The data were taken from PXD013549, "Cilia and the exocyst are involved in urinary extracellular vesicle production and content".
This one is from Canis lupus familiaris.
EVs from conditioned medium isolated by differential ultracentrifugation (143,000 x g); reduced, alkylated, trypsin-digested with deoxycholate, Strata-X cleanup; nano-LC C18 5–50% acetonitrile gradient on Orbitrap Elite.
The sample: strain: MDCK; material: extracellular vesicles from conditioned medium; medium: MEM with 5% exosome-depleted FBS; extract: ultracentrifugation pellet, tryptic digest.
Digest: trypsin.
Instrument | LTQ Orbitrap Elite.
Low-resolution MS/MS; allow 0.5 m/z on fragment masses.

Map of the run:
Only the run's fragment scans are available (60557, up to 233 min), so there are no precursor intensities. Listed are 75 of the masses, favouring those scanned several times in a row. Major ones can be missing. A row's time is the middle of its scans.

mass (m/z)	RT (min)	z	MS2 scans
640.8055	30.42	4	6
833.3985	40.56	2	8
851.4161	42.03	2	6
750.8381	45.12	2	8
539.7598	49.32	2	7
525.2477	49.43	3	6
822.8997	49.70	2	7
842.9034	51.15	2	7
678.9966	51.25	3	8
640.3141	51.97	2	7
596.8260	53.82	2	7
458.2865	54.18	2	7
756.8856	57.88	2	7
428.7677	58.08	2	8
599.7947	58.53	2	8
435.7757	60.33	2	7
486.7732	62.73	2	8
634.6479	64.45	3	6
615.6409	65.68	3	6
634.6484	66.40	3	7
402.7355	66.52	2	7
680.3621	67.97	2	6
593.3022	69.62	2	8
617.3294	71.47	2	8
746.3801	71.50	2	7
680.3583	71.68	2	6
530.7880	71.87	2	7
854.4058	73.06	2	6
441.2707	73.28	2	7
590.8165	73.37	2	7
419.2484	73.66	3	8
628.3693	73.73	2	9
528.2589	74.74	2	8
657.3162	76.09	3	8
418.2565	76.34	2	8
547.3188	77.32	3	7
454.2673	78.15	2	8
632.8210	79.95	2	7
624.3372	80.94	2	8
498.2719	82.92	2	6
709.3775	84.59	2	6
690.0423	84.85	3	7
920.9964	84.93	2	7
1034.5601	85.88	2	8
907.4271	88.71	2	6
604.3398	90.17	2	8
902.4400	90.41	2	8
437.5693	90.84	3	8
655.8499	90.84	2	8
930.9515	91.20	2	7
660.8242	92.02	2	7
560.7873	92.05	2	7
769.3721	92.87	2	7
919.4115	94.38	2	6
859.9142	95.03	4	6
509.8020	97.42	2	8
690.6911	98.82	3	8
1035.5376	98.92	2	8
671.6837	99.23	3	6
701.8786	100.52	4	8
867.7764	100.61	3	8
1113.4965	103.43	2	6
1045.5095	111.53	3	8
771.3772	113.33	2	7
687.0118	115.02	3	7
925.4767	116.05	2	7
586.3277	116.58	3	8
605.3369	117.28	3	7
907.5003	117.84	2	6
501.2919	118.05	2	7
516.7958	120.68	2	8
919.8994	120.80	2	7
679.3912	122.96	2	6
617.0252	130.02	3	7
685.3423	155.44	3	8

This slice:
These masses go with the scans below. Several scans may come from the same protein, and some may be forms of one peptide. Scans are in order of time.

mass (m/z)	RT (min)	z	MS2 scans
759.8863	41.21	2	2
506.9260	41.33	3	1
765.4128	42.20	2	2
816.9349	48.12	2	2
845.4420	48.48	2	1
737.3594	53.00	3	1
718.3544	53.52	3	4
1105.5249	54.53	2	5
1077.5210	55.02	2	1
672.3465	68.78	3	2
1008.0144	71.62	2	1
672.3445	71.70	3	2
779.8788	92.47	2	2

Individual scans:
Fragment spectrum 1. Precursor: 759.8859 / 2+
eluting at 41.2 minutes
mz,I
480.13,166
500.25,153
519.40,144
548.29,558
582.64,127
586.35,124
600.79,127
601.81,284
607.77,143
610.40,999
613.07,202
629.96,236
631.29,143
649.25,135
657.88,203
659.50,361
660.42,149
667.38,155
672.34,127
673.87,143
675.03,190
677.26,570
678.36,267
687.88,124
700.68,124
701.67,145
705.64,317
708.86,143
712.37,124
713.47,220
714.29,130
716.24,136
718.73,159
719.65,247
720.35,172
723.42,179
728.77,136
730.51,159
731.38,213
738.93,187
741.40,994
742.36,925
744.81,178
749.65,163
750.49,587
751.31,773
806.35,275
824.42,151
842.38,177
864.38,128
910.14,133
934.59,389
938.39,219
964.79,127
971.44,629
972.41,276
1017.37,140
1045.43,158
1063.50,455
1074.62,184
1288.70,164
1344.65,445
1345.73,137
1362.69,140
Peak identities:
y4: 548.29
y9++: 610.40
y10++: 675.03
y5: 677.26
y5 iso1: 678.36
b5: 713.47
b5 iso1: 714.29
precursor-H2O++: 751.31
y6: 806.35
b6-H2O: 824.42
b6: 842.38
y7: 934.59
b7: 971.44
b7 iso1: 972.41
y8: 1063.50
b10: 1344.65
b10 iso1: 1345.73
Assignment: (+57.02)-IEREKEELMER
Estimated probability: 0.70
Other possibilities: IE(+57.02)REKEELMER (confidence 0.10)
Protein: Moesin (MSN, A0A8C0NFX2), if the peptide is right

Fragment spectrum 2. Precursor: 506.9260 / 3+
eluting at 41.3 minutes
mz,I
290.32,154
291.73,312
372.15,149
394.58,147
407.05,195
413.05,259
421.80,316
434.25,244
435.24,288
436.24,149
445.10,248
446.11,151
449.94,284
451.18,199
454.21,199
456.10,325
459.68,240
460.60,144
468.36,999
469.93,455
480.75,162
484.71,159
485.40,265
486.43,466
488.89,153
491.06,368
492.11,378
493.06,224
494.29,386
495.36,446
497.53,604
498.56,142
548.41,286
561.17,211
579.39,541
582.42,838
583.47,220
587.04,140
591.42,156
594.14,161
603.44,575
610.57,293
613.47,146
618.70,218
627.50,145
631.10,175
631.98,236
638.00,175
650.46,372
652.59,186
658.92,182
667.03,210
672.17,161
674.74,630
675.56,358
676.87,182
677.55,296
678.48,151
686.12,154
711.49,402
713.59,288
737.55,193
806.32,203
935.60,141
Peak identities:
b6++: 421.80
y3: 435.24
b7++: 486.43
y4: 548.41
y9++: 610.57
y10++: 674.74
y5: 677.55
y5 iso1: 678.48
b5: 713.59
Assignment: (+57.02)-IEREKEELMER
Estimated probability: 0.75
Protein: Moesin (MSN, A0A8C0NFX2), if the peptide is right

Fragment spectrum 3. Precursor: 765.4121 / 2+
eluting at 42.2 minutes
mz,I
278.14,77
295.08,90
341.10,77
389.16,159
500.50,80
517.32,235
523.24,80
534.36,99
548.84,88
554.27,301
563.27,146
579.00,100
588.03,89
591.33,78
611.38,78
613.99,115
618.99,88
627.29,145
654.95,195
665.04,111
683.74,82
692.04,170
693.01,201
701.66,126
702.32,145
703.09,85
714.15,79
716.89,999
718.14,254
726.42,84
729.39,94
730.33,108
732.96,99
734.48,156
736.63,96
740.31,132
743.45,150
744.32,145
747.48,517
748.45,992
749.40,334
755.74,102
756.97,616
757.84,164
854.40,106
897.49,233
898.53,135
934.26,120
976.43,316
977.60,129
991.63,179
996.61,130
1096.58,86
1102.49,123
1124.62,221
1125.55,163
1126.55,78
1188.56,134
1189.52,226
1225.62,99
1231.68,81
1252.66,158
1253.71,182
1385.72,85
Peak identities:
y2: 278.14
y3-NH3: 389.16
y4: 534.36
b4: 554.27
a5: 627.29
b7: 897.49
b7 iso1: 898.53
y8: 976.43
y8 iso1: 977.60
b8: 996.61
a9: 1096.58
b9: 1124.62
b9 iso1: 1125.55
y10: 1188.56
b10: 1252.66
Assignment: (+57.02)-RKPDTIEVQQMK
Estimated probability: 0.55
Other possibilities: RK(+57.02)PDTIEVQQMK (confidence 0.20)
Protein: Moesin (MSN, A0A8C0NFX2), if the peptide is right

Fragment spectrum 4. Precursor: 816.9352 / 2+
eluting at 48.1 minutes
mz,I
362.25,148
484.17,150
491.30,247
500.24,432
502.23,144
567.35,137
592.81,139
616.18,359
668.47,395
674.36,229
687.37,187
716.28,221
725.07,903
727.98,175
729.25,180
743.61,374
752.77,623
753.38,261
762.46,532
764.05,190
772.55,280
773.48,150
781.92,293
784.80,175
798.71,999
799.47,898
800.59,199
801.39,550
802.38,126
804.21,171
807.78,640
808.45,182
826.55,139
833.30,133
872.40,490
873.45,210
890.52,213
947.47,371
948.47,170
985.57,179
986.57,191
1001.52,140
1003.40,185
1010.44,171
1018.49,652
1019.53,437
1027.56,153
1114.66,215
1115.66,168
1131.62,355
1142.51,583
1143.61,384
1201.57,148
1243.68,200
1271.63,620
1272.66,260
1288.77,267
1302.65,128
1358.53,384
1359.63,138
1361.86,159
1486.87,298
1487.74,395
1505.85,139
Peak identities:
y3: 362.25
b5-H2O: 484.17
y4: 491.30
b5: 502.23
y12++: 674.36
y13++: 725.07
y6: 762.46
precursor-H2O++: 807.78
y7: 833.30
y8: 947.47
y8 iso1: 948.47
y9-NH3: 1001.52
b10-NH3: 1010.44
y9: 1018.49
y9 iso1: 1019.53
b10: 1027.56
y10-NH3 or a11: 1114.66
y10: 1131.62
b11: 1142.51
b11 iso1: 1143.61
y11-NH3 or a12: 1243.68
b12: 1271.63
b12 iso1: 1272.66
b13: 1358.53
b13 iso1: 1359.63
b14: 1486.87
Assignment: ALTSELANARDESKK
Estimated probability: 0.99
Protein: Moesin (MSN, A0A8C0NFX2)

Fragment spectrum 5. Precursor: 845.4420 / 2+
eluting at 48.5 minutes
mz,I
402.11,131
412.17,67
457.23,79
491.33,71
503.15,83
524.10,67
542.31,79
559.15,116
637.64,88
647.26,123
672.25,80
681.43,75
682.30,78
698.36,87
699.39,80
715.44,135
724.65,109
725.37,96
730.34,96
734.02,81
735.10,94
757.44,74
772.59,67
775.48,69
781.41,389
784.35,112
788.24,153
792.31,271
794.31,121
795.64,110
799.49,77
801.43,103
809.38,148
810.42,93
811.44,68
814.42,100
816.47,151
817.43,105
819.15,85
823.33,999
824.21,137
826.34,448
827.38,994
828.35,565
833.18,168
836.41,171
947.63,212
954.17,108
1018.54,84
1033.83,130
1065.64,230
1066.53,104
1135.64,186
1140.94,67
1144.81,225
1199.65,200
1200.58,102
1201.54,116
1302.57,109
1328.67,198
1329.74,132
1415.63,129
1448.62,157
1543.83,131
Compared with scan 4, this peptide measures about 57.01 Da heavier. The peaks in common include that scan's y4, y8 and y9. Moved by the same mass: scan 4's b5 to 559.15, b11 to 1199.65, b12 to 1328.67, b13 to 1415.63, b14 to 1543.83.
Peak identities:
a4: 402.11
b4-H2O: 412.17
y4: 491.33
b5-NH3: 542.31
b5: 559.15
b6: 672.25
b7-H2O or y13++: 725.37
y14++: 781.41
y7-NH3: 816.47
precursor-H2O++: 836.41
y8: 947.63
y9: 1018.54
b11: 1199.65
b11 iso1: 1200.58
b12: 1328.67
b12 iso1: 1329.74
b13: 1415.63
y13: 1448.62
b14: 1543.83
Assignment: (+57.02)-ALTSELANARDESKK
Estimated probability: 0.70
Protein: Moesin (MSN, A0A8C0NFX2), if the peptide is right

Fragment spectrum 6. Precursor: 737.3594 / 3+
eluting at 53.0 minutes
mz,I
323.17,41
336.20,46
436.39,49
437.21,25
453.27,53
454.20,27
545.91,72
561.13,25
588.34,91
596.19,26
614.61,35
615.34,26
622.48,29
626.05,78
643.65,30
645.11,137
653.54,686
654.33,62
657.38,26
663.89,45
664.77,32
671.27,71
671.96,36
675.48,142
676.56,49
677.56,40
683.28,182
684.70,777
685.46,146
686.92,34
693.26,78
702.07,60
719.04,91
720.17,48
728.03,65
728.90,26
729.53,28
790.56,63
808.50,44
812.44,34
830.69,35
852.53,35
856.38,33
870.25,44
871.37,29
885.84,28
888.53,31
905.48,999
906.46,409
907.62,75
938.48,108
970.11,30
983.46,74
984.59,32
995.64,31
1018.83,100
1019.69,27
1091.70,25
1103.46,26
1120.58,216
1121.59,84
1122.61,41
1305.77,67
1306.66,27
Peak identities:
b3: 336.20
y8++: 453.27
y9++: 545.91
y5: 588.34
b5-NH3: 596.19
b10-NH3++: 645.11
b10++: 653.54
y17+++: 683.28
y7: 808.50
y14++: 856.38
y8: 905.48
y8 iso1: 906.46
b8: 983.46
b8 iso1: 984.59
y16++: 995.64
b17++: 1018.83
b9-NH3: 1103.46
b9: 1120.58
b9 iso1: 1121.59
b10: 1305.77
b10 iso1: 1306.66
Assignment: YGDYNKEIHK(+57.02)PGYLANDR
Estimated probability: 0.85
Protein: a variant or close relative of Moesin (MSN, A0A8C0NFX2)

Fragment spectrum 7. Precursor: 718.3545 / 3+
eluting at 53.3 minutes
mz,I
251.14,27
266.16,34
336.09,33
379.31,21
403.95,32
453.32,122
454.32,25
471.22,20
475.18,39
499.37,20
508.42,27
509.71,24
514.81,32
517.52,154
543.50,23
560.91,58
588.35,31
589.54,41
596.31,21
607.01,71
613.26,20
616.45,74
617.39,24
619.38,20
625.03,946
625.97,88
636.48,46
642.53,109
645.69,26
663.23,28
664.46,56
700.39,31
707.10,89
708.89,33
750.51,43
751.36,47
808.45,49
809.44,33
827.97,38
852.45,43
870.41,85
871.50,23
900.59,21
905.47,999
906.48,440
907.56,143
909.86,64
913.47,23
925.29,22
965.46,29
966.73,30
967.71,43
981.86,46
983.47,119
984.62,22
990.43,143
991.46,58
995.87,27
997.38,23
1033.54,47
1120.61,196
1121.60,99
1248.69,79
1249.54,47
Against scan 6, this peptide measures about 57.01 Da lighter. The peaks in common include scan 6's b3, b8, b9, y5, y7, y8 and y8++. Shifted by that mass, divided by the ion's charge: scan 6's b10 to 1248.69, b10++ to 625.03, b17++ to 990.43, y9++ to 517.52, y14++ to 827.97.
Peak identities:
b3: 336.09
y8++: 453.32
y4: 475.18
y9++: 517.52
b9++: 560.91
y5: 588.35
b5-NH3: 596.31
b5: 613.26
b10++: 625.03
y11++: 642.53
y12++: 707.10
y6: 751.36
y7: 808.45
y14++: 827.97
b7-H2O: 852.45
b7: 870.41
b7 iso1: 871.50
y8: 905.47
y8 iso1: 906.48
b8-H2O: 965.46
b8: 983.47
b8 iso1: 984.62
b17++: 990.43
y9: 1033.54
b9: 1120.61
b9 iso1: 1121.60
b10: 1248.69
b10 iso1: 1249.54
Assignment: YGDYNKEIHKPGYLANDR
Estimated probability: 0.99
Protein: a variant or close relative of Moesin (MSN, A0A8C0NFX2)

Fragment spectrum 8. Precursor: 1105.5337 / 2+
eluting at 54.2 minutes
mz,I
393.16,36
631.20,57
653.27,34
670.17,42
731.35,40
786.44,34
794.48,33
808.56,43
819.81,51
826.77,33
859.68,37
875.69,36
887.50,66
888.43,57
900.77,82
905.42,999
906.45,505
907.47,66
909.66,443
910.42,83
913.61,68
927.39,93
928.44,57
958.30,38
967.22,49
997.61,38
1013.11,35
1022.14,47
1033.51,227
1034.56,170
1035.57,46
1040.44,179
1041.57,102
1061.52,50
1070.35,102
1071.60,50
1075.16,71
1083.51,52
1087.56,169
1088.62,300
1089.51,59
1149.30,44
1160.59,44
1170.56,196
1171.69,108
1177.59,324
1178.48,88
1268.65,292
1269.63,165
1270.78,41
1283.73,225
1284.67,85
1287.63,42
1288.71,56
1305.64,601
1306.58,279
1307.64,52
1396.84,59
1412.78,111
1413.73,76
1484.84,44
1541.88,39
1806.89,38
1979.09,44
The same neutral mass as scan 6, at another charge. A modification may sit on another residue here, which would move the fragments between the two sites. The peaks in common include that scan's b10, y7 and y8.
Peak identities:
b3: 393.16
b5-NH3: 653.27
b5: 670.17
y7: 808.56
y8-H2O: 887.50
y8: 905.42
y8 iso1: 906.45
y15++: 909.66
b7: 927.39
b7 iso1: 928.44
y16++: 967.22
y9: 1033.51
y9 iso1: 1034.56
b8: 1040.44
b8 iso1: 1041.57
b9-NH3: 1160.59
y10: 1170.56
y10 iso1: 1171.69
b9: 1177.59
b9 iso1: 1178.48
y11: 1283.73
y11 iso1: 1284.67
b10-H2O: 1287.63
b10-NH3: 1288.71
b10: 1305.64
b10 iso1: 1306.58
y12: 1412.78
y12 iso1: 1413.73
b15: 1806.89
Assignment: (+57.02)-YGDYNKEIHKPGYLANDR
Estimated probability: 0.70
Protein: a variant or close relative of Moesin (MSN, A0A8C0NFX2), if the peptide is right

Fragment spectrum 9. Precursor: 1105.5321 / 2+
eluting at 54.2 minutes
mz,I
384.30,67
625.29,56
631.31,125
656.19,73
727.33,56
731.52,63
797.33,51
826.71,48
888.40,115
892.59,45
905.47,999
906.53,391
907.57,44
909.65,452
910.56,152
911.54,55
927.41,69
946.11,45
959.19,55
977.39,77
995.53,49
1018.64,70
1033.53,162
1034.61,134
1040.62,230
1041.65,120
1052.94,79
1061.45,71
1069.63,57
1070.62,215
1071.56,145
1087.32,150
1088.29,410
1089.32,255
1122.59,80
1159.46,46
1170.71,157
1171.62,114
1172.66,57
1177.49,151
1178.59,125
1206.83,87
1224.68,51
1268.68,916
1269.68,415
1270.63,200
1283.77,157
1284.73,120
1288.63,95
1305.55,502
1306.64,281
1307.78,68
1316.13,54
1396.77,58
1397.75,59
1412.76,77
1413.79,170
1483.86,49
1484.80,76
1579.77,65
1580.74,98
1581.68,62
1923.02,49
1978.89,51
Peak identities:
y8-NH3: 888.40
y8: 905.47
y8 iso1: 906.53
y15++: 909.65
b7: 927.41
y17++: 995.53
b17++: 1018.64
y9: 1033.53
y9 iso1: 1034.61
b8: 1040.62
b8 iso1: 1041.65
b9-H2O: 1159.46
y10: 1170.71
y10 iso1: 1171.62
b9: 1177.49
b9 iso1: 1178.59
y11: 1283.77
y11 iso1: 1284.73
b10-NH3: 1288.63
b10: 1305.55
b10 iso1: 1306.64
y12: 1412.76
Assignment: (+57.02)-YGDYNKEIHKPGYLANDR
Estimated probability: 0.20
Other possibilities: YGD(+57.02)YNKEIHKPGYLANDR (confidence 0.10)
Protein: a variant or close relative of Moesin (MSN, A0A8C0NFX2), if the peptide is right

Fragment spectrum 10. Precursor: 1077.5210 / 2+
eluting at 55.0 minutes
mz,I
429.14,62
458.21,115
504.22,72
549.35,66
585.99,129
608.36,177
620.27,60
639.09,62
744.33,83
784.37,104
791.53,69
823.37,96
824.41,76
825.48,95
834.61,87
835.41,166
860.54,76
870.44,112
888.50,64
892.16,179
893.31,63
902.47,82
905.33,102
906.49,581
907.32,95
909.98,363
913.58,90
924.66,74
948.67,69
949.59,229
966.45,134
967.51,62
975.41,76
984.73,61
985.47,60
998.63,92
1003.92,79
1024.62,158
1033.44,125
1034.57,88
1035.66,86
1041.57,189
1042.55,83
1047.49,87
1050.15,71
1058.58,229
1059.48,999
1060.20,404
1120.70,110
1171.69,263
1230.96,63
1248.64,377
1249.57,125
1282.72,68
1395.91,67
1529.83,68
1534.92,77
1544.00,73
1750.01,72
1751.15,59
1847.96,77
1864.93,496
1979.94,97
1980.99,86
Compared with scan 7, this peptide measures about 0.99 Da heavier. The peaks in common include scan 7's b7, b9 and b10.
Peak identities:
y4-H2O: 458.21
y7-H2O: 791.53
b7: 870.44
y8-H2O: 888.50
y8: 906.49
y8 iso1: 907.32
y15++: 909.98
b8-NH3: 966.45
y9: 1034.57
b9: 1120.70
y10: 1171.69
b10: 1248.64
b10 iso1: 1249.57
b15: 1750.01
b15 iso1: 1751.15
b16-NH3: 1847.96
b16: 1864.93
b17: 1979.94
b17 iso1: 1980.99
Assignment: YGDYNKEIHKPGYLAN(+0.98)DR
Estimated probability: 0.95
Protein: a variant or close relative of Moesin (MSN, A0A8C0NFX2)

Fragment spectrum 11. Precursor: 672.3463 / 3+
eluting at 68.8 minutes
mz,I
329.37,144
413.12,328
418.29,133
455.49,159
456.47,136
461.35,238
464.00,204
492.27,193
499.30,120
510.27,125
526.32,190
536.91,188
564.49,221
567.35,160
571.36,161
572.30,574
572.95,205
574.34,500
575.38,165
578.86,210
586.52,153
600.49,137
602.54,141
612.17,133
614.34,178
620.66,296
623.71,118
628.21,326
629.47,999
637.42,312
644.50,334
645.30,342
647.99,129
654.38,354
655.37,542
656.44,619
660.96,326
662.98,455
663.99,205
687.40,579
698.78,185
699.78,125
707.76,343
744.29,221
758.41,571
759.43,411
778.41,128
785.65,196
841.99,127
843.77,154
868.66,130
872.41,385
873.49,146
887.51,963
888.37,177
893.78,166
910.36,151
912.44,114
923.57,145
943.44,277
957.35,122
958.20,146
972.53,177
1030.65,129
Peak identities:
y4: 461.35
y9++: 536.91
y10++: 572.30
y5: 574.34
y5 iso1: 575.38
b5: 614.34
b10++: 629.47
y6: 687.40
y7: 758.41
b14++: 841.99
b7: 872.41
b7 iso1: 873.49
y8: 887.51
y8 iso1: 888.37
b8: 943.44
Assignment: ERQEAEEAK(+57.02)EALLQASR
Estimated probability: 0.75
Protein: Moesin (MSN, A0A8C0NFX2), if the peptide is right

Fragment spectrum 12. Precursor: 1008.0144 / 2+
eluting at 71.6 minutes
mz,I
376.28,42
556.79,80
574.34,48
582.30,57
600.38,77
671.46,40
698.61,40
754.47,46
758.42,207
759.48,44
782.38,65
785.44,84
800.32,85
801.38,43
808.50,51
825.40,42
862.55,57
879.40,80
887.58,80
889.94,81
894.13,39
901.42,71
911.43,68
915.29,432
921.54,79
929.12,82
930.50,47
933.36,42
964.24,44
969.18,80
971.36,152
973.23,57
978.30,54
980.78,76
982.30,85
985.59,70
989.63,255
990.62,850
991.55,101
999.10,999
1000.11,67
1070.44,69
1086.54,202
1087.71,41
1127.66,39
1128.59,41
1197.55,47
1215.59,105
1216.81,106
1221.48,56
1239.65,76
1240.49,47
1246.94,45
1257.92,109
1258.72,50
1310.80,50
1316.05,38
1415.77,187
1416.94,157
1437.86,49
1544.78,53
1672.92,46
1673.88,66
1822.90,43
Peak identities:
y5: 574.34
b4-H2O: 582.30
b4: 600.38
b5: 671.46
y7: 758.42
y7 iso1: 759.48
b6-H2O: 782.38
b6: 800.32
b6 iso1: 801.38
y8: 887.58
a7: 901.42
b7-H2O: 911.43
y16++: 915.29
b7: 929.12
b8-H2O: 982.30
precursor-H2O++: 999.10
y10: 1086.54
y10 iso1: 1087.71
b9: 1128.59
y11-H2O: 1197.55
y11: 1215.59
b10-H2O: 1239.65
y13: 1415.77
y13 iso1: 1416.94
y14: 1544.78
y15: 1672.92
b16-H2O: 1822.90
Assignment: (+57.02)-ERQEAEEAKEALLQASR
Estimated probability: 0.75
Other possibilities: E(+57.02)RQEAEEAKEALLQASR (confidence 0.10)
Protein: Moesin (MSN, A0A8C0NFX2)

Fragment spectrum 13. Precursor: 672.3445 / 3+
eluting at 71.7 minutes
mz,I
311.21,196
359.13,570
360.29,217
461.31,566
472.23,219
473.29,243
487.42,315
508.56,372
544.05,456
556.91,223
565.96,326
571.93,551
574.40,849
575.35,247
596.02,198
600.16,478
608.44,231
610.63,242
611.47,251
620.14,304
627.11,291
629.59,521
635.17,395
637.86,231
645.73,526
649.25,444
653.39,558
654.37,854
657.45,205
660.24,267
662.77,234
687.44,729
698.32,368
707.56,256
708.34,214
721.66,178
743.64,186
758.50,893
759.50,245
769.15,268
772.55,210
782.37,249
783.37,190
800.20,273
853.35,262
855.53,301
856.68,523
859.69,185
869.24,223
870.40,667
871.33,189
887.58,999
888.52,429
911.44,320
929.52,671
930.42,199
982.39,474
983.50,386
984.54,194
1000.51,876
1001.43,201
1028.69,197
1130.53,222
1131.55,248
Peak identities:
y4: 461.31
y9++: 508.56
y10++: 544.05
y5: 574.40
y5 iso1: 575.35
y11++: 608.44
y16+++: 610.63
b10++: 629.59
b5-H2O: 653.39
b5-NH3: 654.37
y6: 687.44
b12++: 721.66
y7: 758.50
y7 iso1: 759.50
b13-H2O++: 769.15
b6-H2O: 782.37
y8: 887.58
y8 iso1: 888.52
b7-H2O: 911.44
b7: 929.52
b7 iso1: 930.42
b8: 1000.51
b8 iso1: 1001.43
Assignment: (+57.02)-ERQEAEEAKEALLQASR
Estimated probability: 0.50
Other possibilities: E(+57.02)RQEAEEAKEALLQASR (confidence 0.10); ERQE(+57.02)AEEAKEALLQASR (confidence 0.10)
Protein: Moesin (MSN, A0A8C0NFX2), if the peptide is right

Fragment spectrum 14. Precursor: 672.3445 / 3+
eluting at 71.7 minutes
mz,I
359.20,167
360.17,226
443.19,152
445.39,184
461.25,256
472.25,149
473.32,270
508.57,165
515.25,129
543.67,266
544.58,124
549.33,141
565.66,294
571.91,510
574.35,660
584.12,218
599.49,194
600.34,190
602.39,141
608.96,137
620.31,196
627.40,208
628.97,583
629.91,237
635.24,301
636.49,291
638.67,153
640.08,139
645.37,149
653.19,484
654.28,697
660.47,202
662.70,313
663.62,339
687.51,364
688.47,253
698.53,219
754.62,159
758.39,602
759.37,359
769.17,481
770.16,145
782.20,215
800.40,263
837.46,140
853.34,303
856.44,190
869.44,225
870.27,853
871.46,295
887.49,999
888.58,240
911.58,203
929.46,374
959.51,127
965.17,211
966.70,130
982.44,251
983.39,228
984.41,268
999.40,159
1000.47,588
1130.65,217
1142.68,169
Peak identities:
y4: 461.25
y9++: 508.57
y5: 574.35
b10-H2O++: 620.31
b5-NH3: 654.28
y6: 687.51
y7: 758.39
y7 iso1: 759.37
b6: 800.40
y8: 887.49
y8 iso1: 888.58
b7: 929.46
b8-H2O: 982.44
b8: 1000.47
Assignment: (+57.02)-ERQEAEEAKEALLQASR
Estimated probability: 0.50
Other possibilities: E(+57.02)RQEAEEAKEALLQASR (confidence 0.10); ERQE(+57.02)AEEAKEALLQASR (confidence 0.10)
Protein: Moesin (MSN, A0A8C0NFX2), if the peptide is right

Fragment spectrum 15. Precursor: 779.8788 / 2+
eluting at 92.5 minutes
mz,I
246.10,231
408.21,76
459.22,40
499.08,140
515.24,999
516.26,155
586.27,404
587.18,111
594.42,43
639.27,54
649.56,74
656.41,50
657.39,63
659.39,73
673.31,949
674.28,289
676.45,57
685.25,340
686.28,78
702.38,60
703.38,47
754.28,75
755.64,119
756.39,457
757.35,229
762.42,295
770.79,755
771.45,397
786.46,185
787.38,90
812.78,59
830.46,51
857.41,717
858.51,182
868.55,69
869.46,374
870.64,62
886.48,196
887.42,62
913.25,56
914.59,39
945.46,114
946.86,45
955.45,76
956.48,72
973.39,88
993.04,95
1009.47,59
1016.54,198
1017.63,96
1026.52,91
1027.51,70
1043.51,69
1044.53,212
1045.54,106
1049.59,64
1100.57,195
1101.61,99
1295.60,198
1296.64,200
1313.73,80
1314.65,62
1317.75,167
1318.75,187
Peak identities:
y2: 246.10
b4: 459.22
b5-NH3: 499.08
y5: 515.24
b5: 516.26
y6: 586.27
y6 iso1: 587.18
y7-NH3: 656.41
y13++: 659.39
y7: 673.31
y7 iso1: 674.28
b6-NH3: 685.25
b6-NH3 iso1: 686.28
b6: 702.38
precursor-H2O++: 770.79
y8: 786.46
y8 iso1: 787.38
y9: 857.41
y9 iso1: 858.51
b8-H2O: 868.55
b8-NH3: 869.46
b8-NH3 iso1: 870.64
b8: 886.48
b8 iso1: 887.42
a9: 945.46
b9-H2O: 955.45
b9: 973.39
a10: 1016.54
b10-H2O or y10-NH3: 1026.52
y10: 1043.51
b10: 1044.53
b10 iso1: 1045.54
y11: 1100.57
y11 iso1: 1101.61
b13-H2O: 1295.60
b13-NH3: 1296.64
b13: 1313.73
b13 iso1: 1314.65
y13: 1317.75
Assignment: QLGC(+57.02)GWAISAPGN(+0.98)AR
Estimated probability: 0.99
Protein: Scavenger receptor cysteine-rich domain-containing protein DMBT1 (A0A8P0SH86)

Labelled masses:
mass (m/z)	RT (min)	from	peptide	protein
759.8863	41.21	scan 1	(+57.02)-IEREKEELMER (uncertain)	MSN, if the peptide is right
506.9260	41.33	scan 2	(+57.02)-IEREKEELMER (uncertain)	MSN, if the peptide is right
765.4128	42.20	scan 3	(+57.02)-RKPDTIEVQQMK (uncertain)	MSN, if the peptide is right
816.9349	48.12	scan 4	ALTSELANARDESKK	MSN
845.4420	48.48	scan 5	(+57.02)-ALTSELANARDESKK (uncertain)	MSN, if the peptide is right
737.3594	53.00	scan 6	YGDYNKEIHK(+57.02)PGYLANDR	a variant or close relative of MSN
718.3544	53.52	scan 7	YGDYNKEIHKPGYLANDR	a variant or close relative of MSN
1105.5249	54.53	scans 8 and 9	(+57.02)-YGDYNKEIHKPGYLANDR (uncertain)	a variant or close relative of MSN, if the peptide is right
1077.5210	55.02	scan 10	YGDYNKEIHKPGYLAN(+0.98)DR	a variant or close relative of MSN
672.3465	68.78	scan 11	ERQEAEEAK(+57.02)EALLQASR (uncertain)	MSN, if the peptide is right
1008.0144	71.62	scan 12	(+57.02)-ERQEAEEAKEALLQASR (site uncertain)	MSN
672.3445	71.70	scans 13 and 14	(+57.02)-ERQEAEEAKEALLQASR (only a guess)	MSN, if the peptide is right
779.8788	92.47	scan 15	QLGC(+57.02)GWAISAPGN(+0.98)AR	Scavenger receptor cysteine-rich domain-containing protein DMBT1 (A0A8P0SH86)

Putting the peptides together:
- Scans 4, 6, 7, 10 and 12: 3 peptides of Moesin (MSN, A0A8C0NFX2) or of its close relatives. Scans 1, 2, 3, 5, 8, 9, 11, 13 and 14 may belong here too.